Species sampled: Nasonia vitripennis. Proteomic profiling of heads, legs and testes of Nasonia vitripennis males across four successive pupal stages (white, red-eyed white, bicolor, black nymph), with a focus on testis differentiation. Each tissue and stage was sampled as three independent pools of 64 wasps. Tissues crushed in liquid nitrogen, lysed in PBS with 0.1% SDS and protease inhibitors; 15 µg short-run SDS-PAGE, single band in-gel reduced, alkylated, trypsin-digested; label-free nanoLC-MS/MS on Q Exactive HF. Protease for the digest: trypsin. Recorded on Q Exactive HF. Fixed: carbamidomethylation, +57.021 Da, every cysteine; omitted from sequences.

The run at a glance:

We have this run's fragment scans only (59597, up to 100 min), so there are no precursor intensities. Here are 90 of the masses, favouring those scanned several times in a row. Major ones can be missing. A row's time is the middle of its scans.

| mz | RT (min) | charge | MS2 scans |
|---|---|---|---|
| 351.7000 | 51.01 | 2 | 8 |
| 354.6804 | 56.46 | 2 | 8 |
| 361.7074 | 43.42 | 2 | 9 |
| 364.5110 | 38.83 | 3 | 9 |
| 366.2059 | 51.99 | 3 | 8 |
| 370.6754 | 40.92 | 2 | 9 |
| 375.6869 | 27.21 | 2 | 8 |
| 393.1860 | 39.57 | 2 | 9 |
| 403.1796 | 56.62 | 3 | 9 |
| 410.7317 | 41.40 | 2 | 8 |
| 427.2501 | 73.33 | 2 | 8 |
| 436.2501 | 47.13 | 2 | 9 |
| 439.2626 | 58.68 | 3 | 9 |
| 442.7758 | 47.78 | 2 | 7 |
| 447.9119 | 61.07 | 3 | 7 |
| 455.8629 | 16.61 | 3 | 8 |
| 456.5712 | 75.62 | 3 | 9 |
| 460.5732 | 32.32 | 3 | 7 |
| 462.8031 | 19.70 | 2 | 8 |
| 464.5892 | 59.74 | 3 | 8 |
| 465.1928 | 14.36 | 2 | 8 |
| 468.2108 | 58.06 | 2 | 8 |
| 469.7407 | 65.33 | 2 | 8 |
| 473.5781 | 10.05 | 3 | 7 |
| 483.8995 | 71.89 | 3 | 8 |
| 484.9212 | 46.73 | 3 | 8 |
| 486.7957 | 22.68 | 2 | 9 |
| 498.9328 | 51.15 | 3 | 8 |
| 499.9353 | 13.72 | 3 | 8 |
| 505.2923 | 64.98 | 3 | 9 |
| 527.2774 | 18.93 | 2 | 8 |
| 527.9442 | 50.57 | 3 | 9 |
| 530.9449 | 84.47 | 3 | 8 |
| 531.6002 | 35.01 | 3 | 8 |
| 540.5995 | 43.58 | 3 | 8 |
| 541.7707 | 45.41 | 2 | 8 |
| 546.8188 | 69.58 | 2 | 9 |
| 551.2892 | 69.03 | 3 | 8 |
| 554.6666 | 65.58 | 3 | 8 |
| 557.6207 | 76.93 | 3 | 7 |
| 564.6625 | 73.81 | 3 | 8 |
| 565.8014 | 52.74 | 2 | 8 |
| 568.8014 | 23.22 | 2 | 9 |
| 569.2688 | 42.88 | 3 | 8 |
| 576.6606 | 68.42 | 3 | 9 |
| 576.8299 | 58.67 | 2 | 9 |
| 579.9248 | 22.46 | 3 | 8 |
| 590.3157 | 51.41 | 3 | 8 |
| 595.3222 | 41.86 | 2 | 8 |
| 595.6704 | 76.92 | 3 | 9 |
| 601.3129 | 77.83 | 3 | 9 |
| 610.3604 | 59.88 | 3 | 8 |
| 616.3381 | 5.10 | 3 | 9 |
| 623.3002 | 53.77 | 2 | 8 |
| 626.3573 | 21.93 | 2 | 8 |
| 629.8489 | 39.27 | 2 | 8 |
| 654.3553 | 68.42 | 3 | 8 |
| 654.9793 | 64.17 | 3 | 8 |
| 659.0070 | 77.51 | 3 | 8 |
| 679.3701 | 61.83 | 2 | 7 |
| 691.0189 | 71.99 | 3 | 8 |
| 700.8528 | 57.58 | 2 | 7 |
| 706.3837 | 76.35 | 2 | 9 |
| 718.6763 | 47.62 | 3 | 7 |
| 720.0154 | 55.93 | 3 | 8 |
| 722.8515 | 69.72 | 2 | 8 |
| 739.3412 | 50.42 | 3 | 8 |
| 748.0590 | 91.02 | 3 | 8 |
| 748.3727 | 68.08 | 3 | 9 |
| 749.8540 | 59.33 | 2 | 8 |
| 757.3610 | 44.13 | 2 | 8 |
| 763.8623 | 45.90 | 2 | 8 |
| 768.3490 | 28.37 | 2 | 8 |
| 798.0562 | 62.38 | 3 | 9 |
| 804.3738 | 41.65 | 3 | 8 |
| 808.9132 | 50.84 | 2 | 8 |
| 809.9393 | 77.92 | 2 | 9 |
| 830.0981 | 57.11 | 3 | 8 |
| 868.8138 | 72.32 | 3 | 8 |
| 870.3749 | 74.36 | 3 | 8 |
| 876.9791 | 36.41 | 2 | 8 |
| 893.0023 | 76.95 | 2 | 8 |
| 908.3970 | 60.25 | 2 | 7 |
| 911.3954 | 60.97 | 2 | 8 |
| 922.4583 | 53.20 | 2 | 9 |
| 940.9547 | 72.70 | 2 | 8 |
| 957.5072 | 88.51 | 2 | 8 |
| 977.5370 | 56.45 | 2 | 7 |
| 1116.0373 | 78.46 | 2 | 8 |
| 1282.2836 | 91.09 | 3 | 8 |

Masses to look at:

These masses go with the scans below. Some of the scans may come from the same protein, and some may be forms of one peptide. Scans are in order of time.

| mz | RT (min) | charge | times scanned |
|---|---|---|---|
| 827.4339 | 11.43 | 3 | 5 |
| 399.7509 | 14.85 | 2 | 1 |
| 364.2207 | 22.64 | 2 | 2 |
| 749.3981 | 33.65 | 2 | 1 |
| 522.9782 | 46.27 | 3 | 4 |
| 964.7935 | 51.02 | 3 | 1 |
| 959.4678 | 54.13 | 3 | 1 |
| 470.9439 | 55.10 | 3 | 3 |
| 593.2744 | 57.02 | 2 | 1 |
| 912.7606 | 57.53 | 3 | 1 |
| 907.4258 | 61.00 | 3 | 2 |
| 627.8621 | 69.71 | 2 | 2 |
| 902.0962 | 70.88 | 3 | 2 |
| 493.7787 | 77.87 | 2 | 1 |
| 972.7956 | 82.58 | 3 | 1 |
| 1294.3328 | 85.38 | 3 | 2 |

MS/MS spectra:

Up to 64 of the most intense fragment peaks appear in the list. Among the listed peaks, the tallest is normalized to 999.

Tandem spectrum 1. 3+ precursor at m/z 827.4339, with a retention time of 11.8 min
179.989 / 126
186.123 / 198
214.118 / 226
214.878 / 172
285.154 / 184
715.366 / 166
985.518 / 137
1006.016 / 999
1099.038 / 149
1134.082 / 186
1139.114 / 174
Sequences that fit: unknown

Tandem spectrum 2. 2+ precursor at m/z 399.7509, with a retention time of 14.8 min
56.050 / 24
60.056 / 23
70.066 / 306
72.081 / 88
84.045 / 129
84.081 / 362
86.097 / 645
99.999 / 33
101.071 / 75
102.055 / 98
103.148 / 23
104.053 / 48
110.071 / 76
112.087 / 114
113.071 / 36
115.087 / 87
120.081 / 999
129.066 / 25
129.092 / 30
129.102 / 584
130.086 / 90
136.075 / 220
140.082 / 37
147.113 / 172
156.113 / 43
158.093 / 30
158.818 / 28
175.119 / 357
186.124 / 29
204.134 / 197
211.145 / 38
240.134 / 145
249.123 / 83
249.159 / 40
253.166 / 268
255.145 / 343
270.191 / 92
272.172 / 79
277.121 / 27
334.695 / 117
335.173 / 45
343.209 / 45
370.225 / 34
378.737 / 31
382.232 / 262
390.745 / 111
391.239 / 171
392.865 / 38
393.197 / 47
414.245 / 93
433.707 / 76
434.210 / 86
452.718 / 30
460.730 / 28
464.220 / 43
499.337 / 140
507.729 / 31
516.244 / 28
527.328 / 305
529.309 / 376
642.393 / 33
Sequences that fit: {"LRGSIPR": 0.70}
Source protein: Small ribosomal subunit protein uS2 (100116902, A0A7M7H7K0), if the peptide is right
Peak assignments: 175.119 = y(1)+ +R; 272.172 = y(2)+ +P; 529.309 = y(5)+ +GSI; 343.209 = y(6)++ +R; 270.191 = b(2)+ +LR; 414.245 = b(4)+ +GS; 527.328 = b(5)+ +I; 158.093 = y(1)-NH3+; 255.145 = y(2)-NH3+; 334.695 = y(6)-NH3++; 253.166 = b(2)-NH3+; 499.337 = a(5)+; 390.745 = p-H2O++; 391.239 = p-NH3++; 211.145 = internal IP; 70.066 = imm(P); 86.097 = imm(L/I); 112.087 = imm(R-NH3)

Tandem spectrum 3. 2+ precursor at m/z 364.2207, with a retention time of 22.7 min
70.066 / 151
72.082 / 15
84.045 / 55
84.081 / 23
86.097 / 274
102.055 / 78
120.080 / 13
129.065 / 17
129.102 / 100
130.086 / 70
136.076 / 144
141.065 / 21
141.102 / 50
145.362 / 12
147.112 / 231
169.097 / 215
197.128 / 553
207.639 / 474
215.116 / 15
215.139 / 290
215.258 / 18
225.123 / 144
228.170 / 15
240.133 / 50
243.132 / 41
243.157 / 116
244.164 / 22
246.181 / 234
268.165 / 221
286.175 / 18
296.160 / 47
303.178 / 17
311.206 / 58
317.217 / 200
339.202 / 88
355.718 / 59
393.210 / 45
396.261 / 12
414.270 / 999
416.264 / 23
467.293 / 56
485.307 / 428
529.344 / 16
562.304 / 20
Sequences that fit: {"ELAPAVK": 0.95}
Source protein: Small ribosomal subunit protein uS2 (100116902, A0A7M7H7K0)
Peak assignments: 147.112 = y(1)+ +K; 246.181 = y(2)+ +V; 317.217 = y(3)+ +A; 414.270 = y(4)+ +P; 207.639 = y(4)++; 485.307 = y(5)+ +A; 243.157 = y(5)++; 243.132 = b(2)+ +EL; 129.102 = y(1)-H2O+; 130.086 = y(1)-NH3+; 228.170 = y(2)-H2O+; 396.261 = y(4)-H2O+; 225.123 = b(2)-H2O+; 296.160 = b(3)-H2O+; 393.210 = b(4)-H2O+; 102.055 = a(1)+; 215.139 = a(2)+; 286.175 = a(3)+; 141.102 = internal AP-CO; 169.097 = internal AP; 240.133 = internal APA; 268.165 = internal PAV; 339.202 = internal APAV; 70.066 = imm(P); 72.082 = imm(V); 84.045 = imm(E-H2O); 84.081 = imm(K-NH3); 86.097 = imm(L/I)

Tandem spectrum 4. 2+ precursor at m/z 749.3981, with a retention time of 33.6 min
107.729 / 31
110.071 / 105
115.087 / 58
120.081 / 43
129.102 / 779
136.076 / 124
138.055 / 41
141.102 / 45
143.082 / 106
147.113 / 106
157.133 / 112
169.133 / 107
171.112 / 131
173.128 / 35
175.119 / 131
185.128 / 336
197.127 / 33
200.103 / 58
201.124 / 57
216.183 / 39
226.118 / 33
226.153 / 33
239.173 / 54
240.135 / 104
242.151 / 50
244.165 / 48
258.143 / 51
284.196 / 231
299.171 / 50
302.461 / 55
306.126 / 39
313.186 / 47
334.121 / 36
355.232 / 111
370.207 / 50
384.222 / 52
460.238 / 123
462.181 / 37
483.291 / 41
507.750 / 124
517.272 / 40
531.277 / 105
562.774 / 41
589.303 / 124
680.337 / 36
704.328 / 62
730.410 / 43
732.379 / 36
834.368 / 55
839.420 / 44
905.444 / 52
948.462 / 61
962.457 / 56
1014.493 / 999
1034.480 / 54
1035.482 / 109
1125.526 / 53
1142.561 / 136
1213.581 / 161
Sequences that fit: {"IAVAQPNVDQNTAR via the M+1 peak": 0.99}
Source protein: Serine-rich adhesin for platelets (A0A7M7QJG2)
Peak assignments: 175.119 = y(1)+ +R; 589.303 = y(5)+; 704.328 = y(6)+ +D; 1014.493 = y(9)+ +PNV; 507.750 = y(9)++; 1142.561 = y(10)+ +Q; 1213.581 = y(11)+ +A; 185.128 = b(2)+ +IA; 284.196 = b(3)+ +V; 355.232 = b(4)+ +A; 483.291 = b(5)+ +Q; 1125.526 = y(10)-NH3+; 562.774 = y(10)-H2O++; 157.133 = a(2)+; 171.112 = internal AV; 200.103 = internal AQ; 226.118 = internal QP; 242.151 = internal AVA; 299.171 = internal VAQ; 370.207 = internal AVAQ

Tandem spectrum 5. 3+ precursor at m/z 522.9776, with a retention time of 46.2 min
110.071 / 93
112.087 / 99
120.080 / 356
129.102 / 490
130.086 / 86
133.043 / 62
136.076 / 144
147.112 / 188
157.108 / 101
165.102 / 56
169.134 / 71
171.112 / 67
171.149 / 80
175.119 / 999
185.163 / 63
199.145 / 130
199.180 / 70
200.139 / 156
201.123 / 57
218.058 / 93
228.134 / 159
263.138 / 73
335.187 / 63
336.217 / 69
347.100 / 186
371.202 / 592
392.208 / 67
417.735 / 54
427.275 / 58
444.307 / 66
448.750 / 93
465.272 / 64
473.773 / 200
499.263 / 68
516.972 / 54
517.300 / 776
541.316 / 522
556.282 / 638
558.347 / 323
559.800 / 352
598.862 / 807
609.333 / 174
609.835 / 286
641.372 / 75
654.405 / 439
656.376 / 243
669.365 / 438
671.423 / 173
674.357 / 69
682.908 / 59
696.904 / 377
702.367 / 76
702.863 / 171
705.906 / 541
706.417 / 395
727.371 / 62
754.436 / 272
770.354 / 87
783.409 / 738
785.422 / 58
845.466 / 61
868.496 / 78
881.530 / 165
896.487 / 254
Sequences that fit: {"RVDGAGINIINLRR": 0.99}
Source protein: Small ribosomal subunit protein uS2 (100116902, A0A7M7H7K0)
Peak assignments: 175.119 = y(1)+ +R; 444.307 = y(3)+ +LR; 558.347 = y(4)+ +N; 671.423 = y(5)+ +I; 336.217 = y(5)++; 598.862 = y(11)++; 656.376 = y(12)++ +D; 705.906 = y(13)++ +V; 371.202 = b(3)+ +RVD; 499.263 = b(5)+ +GA; 556.282 = b(6)+ +G; 669.365 = b(7)+ +I; 335.187 = b(7)++; 783.409 = b(8)+ +N; 392.208 = b(8)++; 896.487 = b(9)+ +I; 448.750 = b(9)++; 696.904 = b(13)++; 157.108 = y(1)-H2O+; 427.275 = y(3)-NH3+; 541.316 = y(4)-NH3+; 654.405 = y(5)-NH3+; 881.530 = y(7)-NH3+; 120.080 = b(2)-NH3++; 641.372 = a(7)+; 868.496 = a(9)+; 516.972 = p-H2O+++; 517.300 = p-NH3+++; 171.112 = internal GI; 200.139 = internal IN-CO; 228.134 = internal IN; 112.087 = imm(R-NH3)

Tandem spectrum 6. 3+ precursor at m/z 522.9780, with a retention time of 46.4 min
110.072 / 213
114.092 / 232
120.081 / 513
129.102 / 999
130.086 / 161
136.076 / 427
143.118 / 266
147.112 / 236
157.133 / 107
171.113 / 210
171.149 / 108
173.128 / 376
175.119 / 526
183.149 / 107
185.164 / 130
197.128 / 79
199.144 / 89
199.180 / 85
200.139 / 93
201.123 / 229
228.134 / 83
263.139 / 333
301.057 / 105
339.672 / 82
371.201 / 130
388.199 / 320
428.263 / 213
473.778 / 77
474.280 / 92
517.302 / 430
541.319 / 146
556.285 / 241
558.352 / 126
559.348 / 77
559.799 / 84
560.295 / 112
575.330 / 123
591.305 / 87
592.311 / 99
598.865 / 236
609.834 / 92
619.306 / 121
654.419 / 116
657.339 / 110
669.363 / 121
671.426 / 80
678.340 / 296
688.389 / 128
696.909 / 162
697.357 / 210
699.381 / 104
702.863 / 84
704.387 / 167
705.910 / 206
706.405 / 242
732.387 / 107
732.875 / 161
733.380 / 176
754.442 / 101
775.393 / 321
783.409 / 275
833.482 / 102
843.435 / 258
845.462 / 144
Same precursor as scan 5 and at about the same time. Shared peaks include that scan's b(7)+, b(8)+, b(13)++, y(1)+, y(4)+, y(5)+, y(11)++ and y(13)++.
Sequences that fit: {"RVDGAGINIINLRR": 0.99}
Source protein: Small ribosomal subunit protein uS2 (100116902, A0A7M7H7K0)
Peak assignments: 175.119 = y(1)+ +R; 558.352 = y(4)+ +NLR; 671.426 = y(5)+ +I; 598.865 = y(11)++; 705.910 = y(13)++ +VD; 371.201 = b(3)+ +RVD; 556.285 = b(6)+ +GAG; 669.363 = b(7)+ +I; 783.409 = b(8)+ +N; 696.909 = b(13)++; 541.319 = y(4)-NH3+; 120.081 = b(2)-NH3++; 688.389 = b(13)-NH3++; 517.302 = p-NH3+++; 706.405 = y(13)++ 13C

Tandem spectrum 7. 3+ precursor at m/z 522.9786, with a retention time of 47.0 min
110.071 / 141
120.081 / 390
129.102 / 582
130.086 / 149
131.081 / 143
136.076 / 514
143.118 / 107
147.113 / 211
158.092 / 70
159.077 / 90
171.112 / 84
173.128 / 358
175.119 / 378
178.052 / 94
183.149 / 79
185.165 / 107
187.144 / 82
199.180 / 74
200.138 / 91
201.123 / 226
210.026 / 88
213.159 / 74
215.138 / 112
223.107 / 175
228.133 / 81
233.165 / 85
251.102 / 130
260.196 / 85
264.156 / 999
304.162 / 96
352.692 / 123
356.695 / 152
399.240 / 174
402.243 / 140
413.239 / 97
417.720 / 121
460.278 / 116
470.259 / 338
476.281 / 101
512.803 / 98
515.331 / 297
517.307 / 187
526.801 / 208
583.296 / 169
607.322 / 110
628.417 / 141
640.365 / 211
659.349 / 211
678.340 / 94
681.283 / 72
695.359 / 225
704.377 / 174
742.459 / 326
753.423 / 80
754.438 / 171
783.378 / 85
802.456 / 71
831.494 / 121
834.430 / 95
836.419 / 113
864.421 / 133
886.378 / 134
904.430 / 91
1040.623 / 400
Sequences that fit: {"RRVDGAGINIINLR": 0.99}
Source protein: Small ribosomal subunit protein uS2 (100116902, A0A7M7H7K0)
Peak assignments: 175.119 = y(1)+ +R; 402.243 = y(3)+ +NL; 515.331 = y(4)+ +I; 628.417 = y(5)+ +I; 742.459 = y(6)+ +N; 1040.623 = y(10)+; 264.156 = b(4)++; 356.695 = b(7)++ +GAG; 413.239 = b(8)++ +I; 470.259 = b(9)++ +N; 526.801 = b(10)++ +I; 640.365 = b(12)++ +IN; 158.092 = y(1)-NH3+; 695.359 = b(7)-NH3+; 517.307 = p-NH3+++

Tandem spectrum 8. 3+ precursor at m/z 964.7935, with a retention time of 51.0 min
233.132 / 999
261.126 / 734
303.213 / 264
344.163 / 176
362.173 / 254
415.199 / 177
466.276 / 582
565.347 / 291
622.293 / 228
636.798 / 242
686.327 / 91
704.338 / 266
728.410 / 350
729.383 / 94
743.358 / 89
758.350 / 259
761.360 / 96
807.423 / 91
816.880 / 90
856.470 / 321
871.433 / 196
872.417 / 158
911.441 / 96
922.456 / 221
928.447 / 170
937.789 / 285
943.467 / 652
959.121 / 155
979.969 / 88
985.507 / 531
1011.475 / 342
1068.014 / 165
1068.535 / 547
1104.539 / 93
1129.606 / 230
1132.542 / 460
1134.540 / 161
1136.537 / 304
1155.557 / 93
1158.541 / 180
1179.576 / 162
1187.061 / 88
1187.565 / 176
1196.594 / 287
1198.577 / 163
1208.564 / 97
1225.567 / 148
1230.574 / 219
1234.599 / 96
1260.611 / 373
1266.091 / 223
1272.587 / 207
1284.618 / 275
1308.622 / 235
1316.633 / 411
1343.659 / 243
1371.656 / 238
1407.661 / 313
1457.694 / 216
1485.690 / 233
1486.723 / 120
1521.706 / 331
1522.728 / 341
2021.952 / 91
Sequences that fit: {"M(ox)LTASTHLGTENVNFQM(ox)EQYVYKR": 0.99}
Source protein: Small ribosomal subunit protein uS2 (100116902, A0A7M7H7K0)
Peak assignments: 303.213 = y(2)+ +KR; 466.276 = y(3)+ +Y; 565.347 = y(4)+ +V; 728.410 = y(5)+ +Y; 856.470 = y(6)+ +Q; 985.507 = y(7)+ +E; 1132.542 = y(8)+ +M(ox); 1260.611 = y(9)+ +Q; 1407.661 = y(10)+ +F; 704.338 = y(10)++; 1521.706 = y(11)+ +N; 761.360 = y(11)++; 2021.952 = y(16)+; 1011.475 = y(16)++; 1068.014 = y(17)++ +L; 1136.537 = y(18)++ +H; 1187.061 = y(19)++ +T; 1230.574 = y(20)++ +S; 1266.091 = y(21)++ +A; 1316.633 = y(22)++ +T; 261.126 = b(2)+ +M(ox)L; 362.173 = b(3)+ +T; 758.350 = b(7)+; 871.433 = b(8)+ +L; 928.447 = b(9)+ +G; 1158.541 = b(11)+ +TE; 1272.587 = b(12)+ +N; 636.798 = b(12)++; 1371.656 = b(13)+ +V; 686.327 = b(13)++; 1485.690 = b(14)+ +N; 743.358 = b(14)++; 816.880 = b(15)++ +F; 622.293 = y(9)-NH3++; 1104.539 = y(18)-CH4SO++; 1198.577 = y(20)-CH4SO++; 1284.618 = y(22)-CH4SO++; 344.163 = b(3)-H2O+; 415.199 = b(4)-H2O+; 872.417 = b(16)-NH3++; 233.132 = a(2)+; 1343.659 = a(13)+; 1457.694 = a(14)+; 959.121 = p-NH3+++; 1187.565 = y(19)++ 13C

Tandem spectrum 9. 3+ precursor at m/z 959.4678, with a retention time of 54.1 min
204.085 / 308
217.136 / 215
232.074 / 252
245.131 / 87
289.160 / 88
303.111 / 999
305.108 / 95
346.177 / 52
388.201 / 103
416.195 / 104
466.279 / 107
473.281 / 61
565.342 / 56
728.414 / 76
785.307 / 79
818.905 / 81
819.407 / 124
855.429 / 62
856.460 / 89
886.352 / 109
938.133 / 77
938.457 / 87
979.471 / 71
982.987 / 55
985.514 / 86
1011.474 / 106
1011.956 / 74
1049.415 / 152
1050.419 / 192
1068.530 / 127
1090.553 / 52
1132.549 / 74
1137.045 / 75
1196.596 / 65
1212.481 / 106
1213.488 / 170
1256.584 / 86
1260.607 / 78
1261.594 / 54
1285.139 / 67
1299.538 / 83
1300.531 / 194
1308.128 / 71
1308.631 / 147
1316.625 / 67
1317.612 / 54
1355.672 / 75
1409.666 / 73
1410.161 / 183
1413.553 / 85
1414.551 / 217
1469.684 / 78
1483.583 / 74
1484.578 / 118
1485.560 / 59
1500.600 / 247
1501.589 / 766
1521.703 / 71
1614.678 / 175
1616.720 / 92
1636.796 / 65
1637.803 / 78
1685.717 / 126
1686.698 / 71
Against scan 8, this peptide measures about 15.98 Da lighter. The peaks in common include scan 8's y(5)+, y(6)+, y(7)+, y(8)+, y(9)+, y(11)+, y(16)++ and y(22)++. Shifted by that mass: scan 8's b(12)+ to 1256.584, b(13)+ to 1355.672, b(14)+ to 1469.684.
Sequences that fit: {"MLTASTHLGTENVNFQM(ox)EQYVYKR": 0.90}
Source protein: Small ribosomal subunit protein uS2 (100116902, A0A7M7H7K0)
Peak assignments: 466.279 = y(3)+ +YKR; 565.342 = y(4)+ +V; 728.414 = y(5)+ +Y; 856.460 = y(6)+ +Q; 985.514 = y(7)+ +E; 1132.549 = y(8)+ +M(ox); 1260.607 = y(9)+ +Q; 1521.703 = y(11)+ +NF; 1011.474 = y(16)++; 1316.625 = y(22)++; 245.131 = b(2)+ +ML; 346.177 = b(3)+ +T; 855.429 = b(8)+; 1256.584 = b(12)+; 1355.672 = b(13)+ +V; 1469.684 = b(14)+ +N; 1196.596 = y(9)-CH4SO+; 979.471 = y(16)-CH4SO++; 1308.128 = y(22)-NH3++; 217.136 = a(2)+; 938.133 = p-CH4SO+++; 1308.631 = y(22)-NH3++ 13C

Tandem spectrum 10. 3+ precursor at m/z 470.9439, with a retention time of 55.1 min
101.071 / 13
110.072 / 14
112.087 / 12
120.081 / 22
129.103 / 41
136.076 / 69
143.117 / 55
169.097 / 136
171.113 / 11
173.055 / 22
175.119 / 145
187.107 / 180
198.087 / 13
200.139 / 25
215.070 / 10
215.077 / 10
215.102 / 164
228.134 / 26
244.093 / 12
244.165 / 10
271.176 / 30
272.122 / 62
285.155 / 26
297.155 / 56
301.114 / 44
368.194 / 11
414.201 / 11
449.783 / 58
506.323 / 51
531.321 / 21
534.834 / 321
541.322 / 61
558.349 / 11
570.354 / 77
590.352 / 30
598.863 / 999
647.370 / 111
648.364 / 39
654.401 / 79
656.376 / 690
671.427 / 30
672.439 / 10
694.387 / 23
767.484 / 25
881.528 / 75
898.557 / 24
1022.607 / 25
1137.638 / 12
Against scan 5, the neutral mass is about 156.10 Da lighter. Recurring here: that scan's y(1)+, y(4)+, y(5)+, y(11)++ and y(12)++. Shifted by that mass: that scan's b(3)+ to 215.102 (b(2)+ here).
Sequences that fit: {"VDGAGINIINLRR": 0.99}
Source protein: Small ribosomal subunit protein uS2 (100116902, A0A7M7H7K0)
Peak assignments: 175.119 = y(1)+ +R; 558.349 = y(4)+ +NLR; 671.427 = y(5)+ +I; 898.557 = y(7)+ +NI; 449.783 = y(7)++; 506.323 = y(8)++ +I; 534.834 = y(9)++ +G; 570.354 = y(10)++ +A; 598.863 = y(11)++ +G; 656.376 = y(12)++ +D; 215.102 = b(2)+ +VD; 272.122 = b(3)+ +G; 541.322 = y(4)-NH3+; 654.401 = y(5)-NH3+; 767.484 = y(6)-NH3+; 881.528 = y(7)-NH3+; 590.352 = y(11)-NH3++; 647.370 = y(12)-H2O++; 187.107 = a(2)+; 143.117 = internal GI-CO; 171.113 = internal GI; 173.055 = internal DG; 200.139 = internal IN-CO; 228.134 = internal IN; 244.093 = internal DGA; 285.155 = internal GIN; 301.114 = internal DGAG; 112.087 = imm(R-NH3)

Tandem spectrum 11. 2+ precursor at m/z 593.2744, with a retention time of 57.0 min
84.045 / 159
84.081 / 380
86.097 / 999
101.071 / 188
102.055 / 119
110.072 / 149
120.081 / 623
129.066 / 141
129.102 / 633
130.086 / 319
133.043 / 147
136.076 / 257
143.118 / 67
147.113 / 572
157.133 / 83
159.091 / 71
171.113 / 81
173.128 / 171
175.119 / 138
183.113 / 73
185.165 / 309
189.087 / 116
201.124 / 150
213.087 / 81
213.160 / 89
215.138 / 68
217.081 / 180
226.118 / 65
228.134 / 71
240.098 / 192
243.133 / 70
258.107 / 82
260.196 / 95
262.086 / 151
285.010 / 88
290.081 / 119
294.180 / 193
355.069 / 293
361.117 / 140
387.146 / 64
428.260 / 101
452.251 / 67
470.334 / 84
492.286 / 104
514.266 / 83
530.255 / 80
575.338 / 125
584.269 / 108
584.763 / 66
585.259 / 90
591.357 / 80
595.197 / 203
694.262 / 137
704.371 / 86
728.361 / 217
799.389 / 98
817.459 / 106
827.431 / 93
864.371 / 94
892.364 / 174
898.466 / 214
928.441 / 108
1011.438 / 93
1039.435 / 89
Sequences that fit: unidentified

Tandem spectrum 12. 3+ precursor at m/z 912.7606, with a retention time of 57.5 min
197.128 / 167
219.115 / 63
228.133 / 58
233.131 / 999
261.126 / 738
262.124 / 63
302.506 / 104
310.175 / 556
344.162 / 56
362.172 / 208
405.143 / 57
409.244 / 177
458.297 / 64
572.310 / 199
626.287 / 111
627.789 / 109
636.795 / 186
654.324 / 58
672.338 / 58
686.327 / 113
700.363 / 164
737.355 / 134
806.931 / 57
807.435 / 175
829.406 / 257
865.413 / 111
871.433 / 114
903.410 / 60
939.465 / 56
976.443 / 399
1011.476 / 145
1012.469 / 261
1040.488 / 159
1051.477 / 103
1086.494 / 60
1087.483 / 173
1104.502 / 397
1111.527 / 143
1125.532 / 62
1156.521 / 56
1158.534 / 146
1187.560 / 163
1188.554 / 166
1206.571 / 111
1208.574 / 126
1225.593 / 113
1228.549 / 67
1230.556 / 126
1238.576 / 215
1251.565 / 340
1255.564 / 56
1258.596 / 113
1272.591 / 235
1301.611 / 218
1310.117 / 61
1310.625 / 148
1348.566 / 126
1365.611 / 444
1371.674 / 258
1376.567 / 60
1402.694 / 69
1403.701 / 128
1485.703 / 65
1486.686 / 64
Compared with scan 8, this peptide measures about 156.10 Da lighter. The peaks in common include scan 8's b(2)+, b(3)+, b(8)+, b(11)+, b(12)+, b(12)++, b(13)++ and b(14)+. Shifted by that mass: that scan's y(3)+ to 310.175 (y(2)+ here), y(4)+ to 409.244 (y(3)+ here), y(5)+ to 572.310 (y(4)+ here), y(6)+ to 700.363 (y(5)+ here), y(7)+ to 829.406 (y(6)+ here).
Sequences that fit: {"M(ox)LTASTHLGTENVNFQM(ox)EQYVYK": 0.99}
Source protein: Small ribosomal subunit protein uS2 (100116902, A0A7M7H7K0)
Peak assignments: 310.175 = y(2)+ +YK; 409.244 = y(3)+ +V; 572.310 = y(4)+ +Y; 700.363 = y(5)+ +Q; 829.406 = y(6)+ +E; 976.443 = y(7)+ +M(ox); 1104.502 = y(8)+ +Q; 1251.565 = y(9)+ +F; 626.287 = y(9)++; 1365.611 = y(10)+ +N; 1238.576 = y(21)++; 261.126 = b(2)+ +M(ox)L; 362.172 = b(3)+ +T; 871.433 = b(8)+; 1158.534 = b(11)+ +GTE; 1272.591 = b(12)+ +N; 636.795 = b(12)++; 686.327 = b(13)++ +V; 1485.703 = b(14)+ +N; 1086.494 = y(8)-H2O+; 1087.483 = y(8)-NH3+; 1301.611 = y(10)-CH4SO+; 1348.566 = y(10)-NH3+; 1206.571 = y(21)-CH4SO++; 197.128 = b(2)-CH4SO+; 344.162 = b(3)-H2O+; 807.435 = b(8)-CH4SO+; 1011.476 = b(10)-H2O+; 1255.564 = b(12)-NH3+; 627.789 = b(12)-H2O++; 233.131 = a(2)+; 405.143 = internal QM(ox)E
Probably mixed in: LNYQPREEDLIEGEGEQGEQTFR (3+), giving 228.133 = b(2)+; 737.355 = y(6)+; 865.413 = y(7)+; 1051.477 = y(9)+; 1258.596 = b(10)+

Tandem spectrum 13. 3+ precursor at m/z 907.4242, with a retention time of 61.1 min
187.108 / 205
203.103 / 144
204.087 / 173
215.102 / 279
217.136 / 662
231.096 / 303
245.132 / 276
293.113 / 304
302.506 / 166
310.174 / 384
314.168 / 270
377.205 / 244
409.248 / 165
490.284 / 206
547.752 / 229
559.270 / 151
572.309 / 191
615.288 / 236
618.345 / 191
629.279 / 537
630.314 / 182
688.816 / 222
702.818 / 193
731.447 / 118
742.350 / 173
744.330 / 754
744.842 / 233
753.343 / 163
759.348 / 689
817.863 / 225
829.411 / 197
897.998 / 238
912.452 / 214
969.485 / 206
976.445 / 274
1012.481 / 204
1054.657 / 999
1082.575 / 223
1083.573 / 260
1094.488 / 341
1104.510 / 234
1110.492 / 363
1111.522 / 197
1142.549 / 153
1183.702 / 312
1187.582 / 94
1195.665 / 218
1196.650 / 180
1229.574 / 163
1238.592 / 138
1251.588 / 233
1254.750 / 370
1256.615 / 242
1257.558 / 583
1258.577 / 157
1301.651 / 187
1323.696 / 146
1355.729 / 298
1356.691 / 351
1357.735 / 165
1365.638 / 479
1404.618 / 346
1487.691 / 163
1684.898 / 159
Relative to scan 12, the neutral mass is about 16.01 Da lighter. The peaks in common include that scan's y(3)+, y(4)+, y(6)+, y(7)+, y(8)+, y(9)+, y(10)+ and y(21)++. Moved by the same mass: scan 12's b(11)+ to 1142.549.
Sequences that fit: {"MLTASTHLGTENVNFQM(ox)EQYVYK": 0.99}
Source protein: Small ribosomal subunit protein uS2 (100116902, A0A7M7H7K0)
Peak assignments: 310.174 = y(2)+ +YK; 409.248 = y(3)+ +V; 572.309 = y(4)+ +Y; 829.411 = y(6)+ +EQ; 976.445 = y(7)+ +M(ox); 1104.510 = y(8)+ +Q; 1251.588 = y(9)+ +F; 1365.638 = y(10)+ +N; 1238.592 = y(21)++; 245.132 = b(2)+ +ML; 742.350 = b(7)+; 912.452 = b(9)+ +LG; 1142.549 = b(11)+ +TE; 1256.615 = b(12)+ +N; 1187.582 = y(9)-CH4SO+; 1229.574 = y(21)-H2O++; 217.136 = a(2)+
Probably mixed in: KAEETAEPIIIQITEK (2+), giving 377.205 = y(3)+; 559.270 = b(5)+; 618.345 = y(5)+; 630.314 = b(6)+; 969.485 = b(9)+; 1054.657 = y(9)+; 1082.575 = b(10)+; 1183.702 = y(10)+; 1195.665 = b(11)+; 1684.898 = y(15)+

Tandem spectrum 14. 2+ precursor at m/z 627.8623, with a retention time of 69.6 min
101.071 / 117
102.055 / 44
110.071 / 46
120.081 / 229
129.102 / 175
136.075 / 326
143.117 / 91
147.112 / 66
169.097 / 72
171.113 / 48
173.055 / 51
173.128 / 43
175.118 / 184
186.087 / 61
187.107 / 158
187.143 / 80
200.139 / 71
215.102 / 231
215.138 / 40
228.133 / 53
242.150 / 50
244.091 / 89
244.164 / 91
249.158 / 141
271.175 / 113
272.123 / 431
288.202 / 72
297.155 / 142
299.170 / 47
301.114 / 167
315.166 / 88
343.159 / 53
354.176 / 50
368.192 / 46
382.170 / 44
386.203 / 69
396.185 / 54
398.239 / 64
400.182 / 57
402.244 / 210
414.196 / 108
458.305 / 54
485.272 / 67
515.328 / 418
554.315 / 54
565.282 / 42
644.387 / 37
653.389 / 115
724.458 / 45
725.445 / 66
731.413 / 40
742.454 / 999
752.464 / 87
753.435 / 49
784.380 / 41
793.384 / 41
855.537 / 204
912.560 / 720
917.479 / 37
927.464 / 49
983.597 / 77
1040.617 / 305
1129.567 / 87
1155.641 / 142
Against scan 10, the neutral mass is about 156.10 Da lighter. Recurring here: that scan's b(2)+, b(3)+ and y(1)+. Moved by the same mass: that scan's y(4)+ to 402.244 (y(3)+ here), y(5)+ to 515.328 (y(4)+ here), y(7)+ to 742.454 (y(6)+ here).
Sequences that fit: {"VDGAGINIINLR": 0.99}
Source protein: Small ribosomal subunit protein uS2 (100116902, A0A7M7H7K0)
Peak assignments: 175.118 = y(1)+ +R; 288.202 = y(2)+ +L; 402.244 = y(3)+ +N; 515.328 = y(4)+ +I; 742.454 = y(6)+ +NI; 855.537 = y(7)+ +I; 912.560 = y(8)+ +G; 983.597 = y(9)+ +A; 1040.617 = y(10)+ +G; 1155.641 = y(11)+ +D; 215.102 = b(2)+ +VD; 272.123 = b(3)+ +G; 343.159 = b(4)+ +A; 400.182 = b(5)+ +G; 271.175 = y(2)-NH3+; 382.170 = b(5)-H2O+; 187.107 = a(2)+; 315.166 = a(4)+; 143.117 = internal GI-CO; 171.113 = internal GI; 173.055 = internal DG; 186.087 = internal GAG; 200.139 = internal IN-CO; 228.133 = internal IN; 242.150 = internal AGI; 244.091 = internal DGA; 299.170 = internal GAGI; 301.114 = internal DGAG; 398.239 = internal GINI

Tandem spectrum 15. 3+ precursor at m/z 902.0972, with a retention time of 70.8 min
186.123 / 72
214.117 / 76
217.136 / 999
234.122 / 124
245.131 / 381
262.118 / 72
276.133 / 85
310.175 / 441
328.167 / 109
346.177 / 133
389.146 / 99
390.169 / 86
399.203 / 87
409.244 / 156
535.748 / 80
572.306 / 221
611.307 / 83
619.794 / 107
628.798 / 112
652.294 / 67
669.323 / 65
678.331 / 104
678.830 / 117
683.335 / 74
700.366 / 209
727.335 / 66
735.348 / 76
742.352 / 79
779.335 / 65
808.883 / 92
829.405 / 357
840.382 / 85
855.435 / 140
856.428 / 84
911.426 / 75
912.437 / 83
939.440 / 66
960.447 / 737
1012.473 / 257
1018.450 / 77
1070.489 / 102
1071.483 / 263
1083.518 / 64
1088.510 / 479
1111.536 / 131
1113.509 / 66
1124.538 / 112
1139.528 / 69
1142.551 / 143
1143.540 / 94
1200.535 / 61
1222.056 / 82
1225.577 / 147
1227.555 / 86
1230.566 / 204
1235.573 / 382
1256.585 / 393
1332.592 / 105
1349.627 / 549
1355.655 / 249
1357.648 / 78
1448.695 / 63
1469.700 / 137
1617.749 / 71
Compared with scan 13, the neutral mass is about 15.98 Da lighter. The peaks in common include that scan's b(2)+, b(7)+, b(11)+, y(2)+, y(3)+, y(4)+ and y(6)+. Moved by the same mass: that scan's y(7)+ to 960.447, y(8)+ to 1088.510.
Sequences that fit: {"MLTASTHLGTENVNFQMEQYVYK": 0.99}
Source protein: Small ribosomal subunit protein uS2 (100116902, A0A7M7H7K0)
Peak assignments: 310.175 = y(2)+ +YK; 409.244 = y(3)+ +V; 572.306 = y(4)+ +Y; 700.366 = y(5)+ +Q; 829.405 = y(6)+ +E; 960.447 = y(7)+ +M; 1088.510 = y(8)+ +Q; 1235.573 = y(9)+ +F; 1349.627 = y(10)+ +N; 1448.695 = y(11)+ +V; 1230.566 = y(21)++; 245.131 = b(2)+ +ML; 346.177 = b(3)+ +T; 742.352 = b(7)+; 855.435 = b(8)+ +L; 1142.551 = b(11)+ +GTE; 1256.585 = b(12)+ +N; 628.798 = b(12)++; 1355.655 = b(13)+ +V; 678.331 = b(13)++; 1469.700 = b(14)+ +N; 735.348 = b(14)++; 808.883 = b(15)++ +F; 683.335 = y(5)-NH3+; 1070.489 = y(8)-H2O+; 1071.483 = y(8)-NH3+; 535.748 = y(8)-H2O++; 1332.592 = y(10)-NH3+; 1222.056 = y(21)-NH3++; 328.167 = b(3)-H2O+; 399.203 = b(4)-H2O+; 1124.538 = b(11)-H2O+; 619.794 = b(12)-H2O++; 669.323 = b(13)-H2O++; 217.136 = a(2)+; 186.123 = internal NV-CO; 214.117 = internal NV; 234.122 = internal NF-CO; 262.118 = internal NF; 276.133 = internal FQ; 389.146 = internal QME; 678.830 = b(13)++ 13C

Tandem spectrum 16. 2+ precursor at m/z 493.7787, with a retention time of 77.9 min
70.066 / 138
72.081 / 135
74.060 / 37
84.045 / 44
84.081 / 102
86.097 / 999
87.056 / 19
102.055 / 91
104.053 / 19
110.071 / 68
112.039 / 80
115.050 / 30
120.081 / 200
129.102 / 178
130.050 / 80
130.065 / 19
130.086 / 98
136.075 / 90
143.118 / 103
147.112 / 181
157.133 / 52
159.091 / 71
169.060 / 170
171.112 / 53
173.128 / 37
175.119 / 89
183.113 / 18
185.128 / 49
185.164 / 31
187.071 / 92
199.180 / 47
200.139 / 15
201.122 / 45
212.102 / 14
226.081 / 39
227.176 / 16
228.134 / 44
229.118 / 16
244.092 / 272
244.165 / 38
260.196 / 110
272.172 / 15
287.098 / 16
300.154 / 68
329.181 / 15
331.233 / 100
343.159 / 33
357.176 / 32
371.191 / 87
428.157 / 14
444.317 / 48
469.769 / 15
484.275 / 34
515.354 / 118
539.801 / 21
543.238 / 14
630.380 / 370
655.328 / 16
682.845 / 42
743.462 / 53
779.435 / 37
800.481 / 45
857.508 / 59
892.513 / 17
Sequences that fit: {"(ac)-SGGLDALALK": 0.99}
Source protein: Small ribosomal subunit protein uS2 (100116902, A0A7M7H7K0)
Peak assignments: 147.112 = y(1)+ +K; 260.196 = y(2)+ +L; 331.233 = y(3)+ +A; 444.317 = y(4)+ +L; 515.354 = y(5)+ +A; 630.380 = y(6)+ +D; 743.462 = y(7)+ +L; 800.481 = y(8)+ +G; 857.508 = y(9)+ +G; 130.050 = b(1)+ +(ac)-S; 187.071 = b(2)+ +G; 244.092 = b(3)+ +G; 357.176 = b(4)+ +L; 543.238 = b(6)+ +DA; 129.102 = y(1)-H2O+; 130.086 = y(1)-NH3+; 169.060 = b(2)-H2O+; 226.081 = b(3)-H2O+; 102.055 = a(1)+; 329.181 = a(4)+; 87.056 = internal GG-CO; 115.050 = internal GG; 143.118 = internal GL-CO; 157.133 = internal AL-CO; 171.112 = internal GL; 185.128 = internal AL; 201.122 = internal LD-CO; 228.134 = internal GGL; 229.118 = internal LD; 300.154 = internal LDA; 343.159 = internal GGLD; 371.191 = internal DALA; 84.081 = imm(K-NH3); 86.097 = imm(L/I)

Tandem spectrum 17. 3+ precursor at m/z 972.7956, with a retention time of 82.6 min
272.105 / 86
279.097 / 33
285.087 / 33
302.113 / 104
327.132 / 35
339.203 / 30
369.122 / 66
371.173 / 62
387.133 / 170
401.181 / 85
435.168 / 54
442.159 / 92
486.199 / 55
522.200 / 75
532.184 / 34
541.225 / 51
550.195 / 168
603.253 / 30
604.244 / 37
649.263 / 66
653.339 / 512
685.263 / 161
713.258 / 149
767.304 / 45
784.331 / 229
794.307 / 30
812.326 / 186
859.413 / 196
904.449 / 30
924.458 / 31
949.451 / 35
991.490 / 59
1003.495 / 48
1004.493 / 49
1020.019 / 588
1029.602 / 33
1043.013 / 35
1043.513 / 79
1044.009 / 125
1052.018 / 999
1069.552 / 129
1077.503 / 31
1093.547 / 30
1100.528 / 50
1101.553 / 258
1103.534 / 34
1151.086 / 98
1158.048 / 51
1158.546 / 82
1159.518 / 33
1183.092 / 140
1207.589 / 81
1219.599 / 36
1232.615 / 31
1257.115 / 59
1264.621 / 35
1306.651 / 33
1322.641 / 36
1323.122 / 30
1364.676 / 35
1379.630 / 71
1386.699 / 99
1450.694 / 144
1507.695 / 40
Sequences that fit: {"WDVVVDLFFYRDPEEAEKEEQAAK via the M+3 peak": 0.90}
Source protein: Small ribosomal subunit protein uS2 (100116902, A0A7M7H7K0)
Peak assignments: 1003.495 = y(9)+; 1044.009 = y(17)++; 1100.528 = y(18)++ +L; 1158.048 = y(19)++ +D; 1207.589 = y(20)++ +V; 1257.115 = y(21)++ +V; 1306.651 = y(22)++ +V; 302.113 = b(2)+ +WD; 401.181 = b(3)+ +V; 991.490 = b(16)++; 1103.534 = b(9)-H2O+; 1004.493 = y(9)+ 13C; 1158.546 = y(19)++ 13C

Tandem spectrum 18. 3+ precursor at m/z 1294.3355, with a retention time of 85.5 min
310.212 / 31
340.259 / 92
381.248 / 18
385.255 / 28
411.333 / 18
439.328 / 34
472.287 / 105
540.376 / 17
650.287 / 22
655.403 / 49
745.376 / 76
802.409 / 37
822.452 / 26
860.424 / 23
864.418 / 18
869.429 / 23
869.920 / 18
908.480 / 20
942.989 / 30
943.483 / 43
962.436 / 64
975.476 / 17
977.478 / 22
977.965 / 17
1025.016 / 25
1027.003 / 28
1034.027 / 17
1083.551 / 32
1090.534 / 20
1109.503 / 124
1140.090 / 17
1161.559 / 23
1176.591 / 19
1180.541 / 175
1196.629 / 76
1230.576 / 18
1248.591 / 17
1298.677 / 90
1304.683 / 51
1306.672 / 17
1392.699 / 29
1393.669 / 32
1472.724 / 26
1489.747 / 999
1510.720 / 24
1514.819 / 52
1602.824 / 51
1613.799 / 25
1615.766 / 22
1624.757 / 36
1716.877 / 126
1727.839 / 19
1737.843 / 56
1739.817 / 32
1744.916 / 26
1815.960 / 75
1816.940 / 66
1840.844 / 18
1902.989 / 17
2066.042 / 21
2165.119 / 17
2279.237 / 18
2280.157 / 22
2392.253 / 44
Sequences that fit: {"LLIVTDPATDHQPITEASYVNIPVIAFCNTDSPLR": 0.99}
Source protein: Small ribosomal subunit protein uS2 (100116902, A0A7M7H7K0)
Peak assignments: 385.255 = y(3)+ +PLR; 472.287 = y(4)+ +S; 802.409 = y(7)+ +NTD; 962.436 = y(8)+ +C; 1109.503 = y(9)+ +F; 1180.541 = y(10)+ +A; 1392.699 = y(12)+ +VI; 1489.747 = y(13)+ +P; 745.376 = y(13)++; 1602.824 = y(14)+ +I; 1716.877 = y(15)+ +N; 1613.799 = y(29)++; 340.259 = b(3)+ +LLI; 439.328 = b(4)+ +V; 540.376 = b(5)+ +T; 655.403 = b(6)+ +D; 1304.683 = b(12)+; 1514.819 = b(14)+ +PI; 1744.916 = b(16)+ +TE; 1815.960 = b(17)+ +A; 908.480 = b(17)++; 1902.989 = b(18)+ +S; 2066.042 = b(19)+ +Y; 2165.119 = b(20)+ +V; 1140.090 = b(21)++ +N; 2392.253 = b(22)+ +I; 1196.629 = b(22)++; 1472.724 = y(13)-NH3+; 942.989 = b(18)-H2O++; 943.483 = b(18)-NH3++; 1025.016 = b(19)-NH3++; 411.333 = a(4)+; 310.212 = internal IPV; 381.248 = internal PVIA; 650.287 = internal PATDHQ

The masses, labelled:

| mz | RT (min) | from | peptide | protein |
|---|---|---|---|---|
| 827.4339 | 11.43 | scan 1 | unknown | - |
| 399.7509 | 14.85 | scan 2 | LRGSIPR (uncertain) | Small ribosomal subunit protein uS2 (A0A7M7H7K0), if the peptide is right |
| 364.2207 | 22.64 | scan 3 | ELAPAVK | Small ribosomal subunit protein uS2 (A0A7M7H7K0) |
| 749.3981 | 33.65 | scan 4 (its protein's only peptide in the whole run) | IAVAQPNVDQNTAR via the M+1 peak | Serine-rich adhesin for platelets (A0A7M7QJG2) (rests on one peptide) |
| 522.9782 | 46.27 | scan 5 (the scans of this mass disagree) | RVDGAGINIINLRR | Small ribosomal subunit protein uS2 (A0A7M7H7K0) |
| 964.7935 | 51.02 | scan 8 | M(ox)LTASTHLGTENVNFQM(ox)EQYVYKR | Small ribosomal subunit protein uS2 (A0A7M7H7K0) |
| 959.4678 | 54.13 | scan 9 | MLTASTHLGTENVNFQM(ox)EQYVYKR | Small ribosomal subunit protein uS2 (A0A7M7H7K0) |
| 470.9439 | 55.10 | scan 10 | VDGAGINIINLRR | Small ribosomal subunit protein uS2 (A0A7M7H7K0) |
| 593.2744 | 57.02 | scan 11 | unknown | - |
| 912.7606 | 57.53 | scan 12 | M(ox)LTASTHLGTENVNFQM(ox)EQYVYK | Small ribosomal subunit protein uS2 (A0A7M7H7K0) |
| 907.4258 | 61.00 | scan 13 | MLTASTHLGTENVNFQM(ox)EQYVYK | Small ribosomal subunit protein uS2 (A0A7M7H7K0) |
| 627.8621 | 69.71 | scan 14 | VDGAGINIINLR | Small ribosomal subunit protein uS2 (A0A7M7H7K0) |
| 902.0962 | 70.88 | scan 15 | MLTASTHLGTENVNFQMEQYVYK | Small ribosomal subunit protein uS2 (A0A7M7H7K0) |
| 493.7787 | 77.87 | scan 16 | (ac)-SGGLDALALK | Small ribosomal subunit protein uS2 (A0A7M7H7K0) |
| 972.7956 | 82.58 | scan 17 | WDVVVDLFFYRDPEEAEKEEQAAK via the M+3 peak | Small ribosomal subunit protein uS2 (A0A7M7H7K0) |
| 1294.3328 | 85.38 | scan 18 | LLIVTDPATDHQPITEASYVNIPVIAFCNTDSPLR | Small ribosomal subunit protein uS2 (A0A7M7H7K0) |

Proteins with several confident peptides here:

- Scans 3, 5, 6, 7, 8, 9, 10, 12, 13, 14, 15, 16, 17 and 18: 10 peptides of Small ribosomal subunit protein uS2 (100116902, A0A7M7H7K0). These scans cover residues 2-11, 18-55, 123-157 and 197-227 of its 317 residues. Scan 2 may belong here too.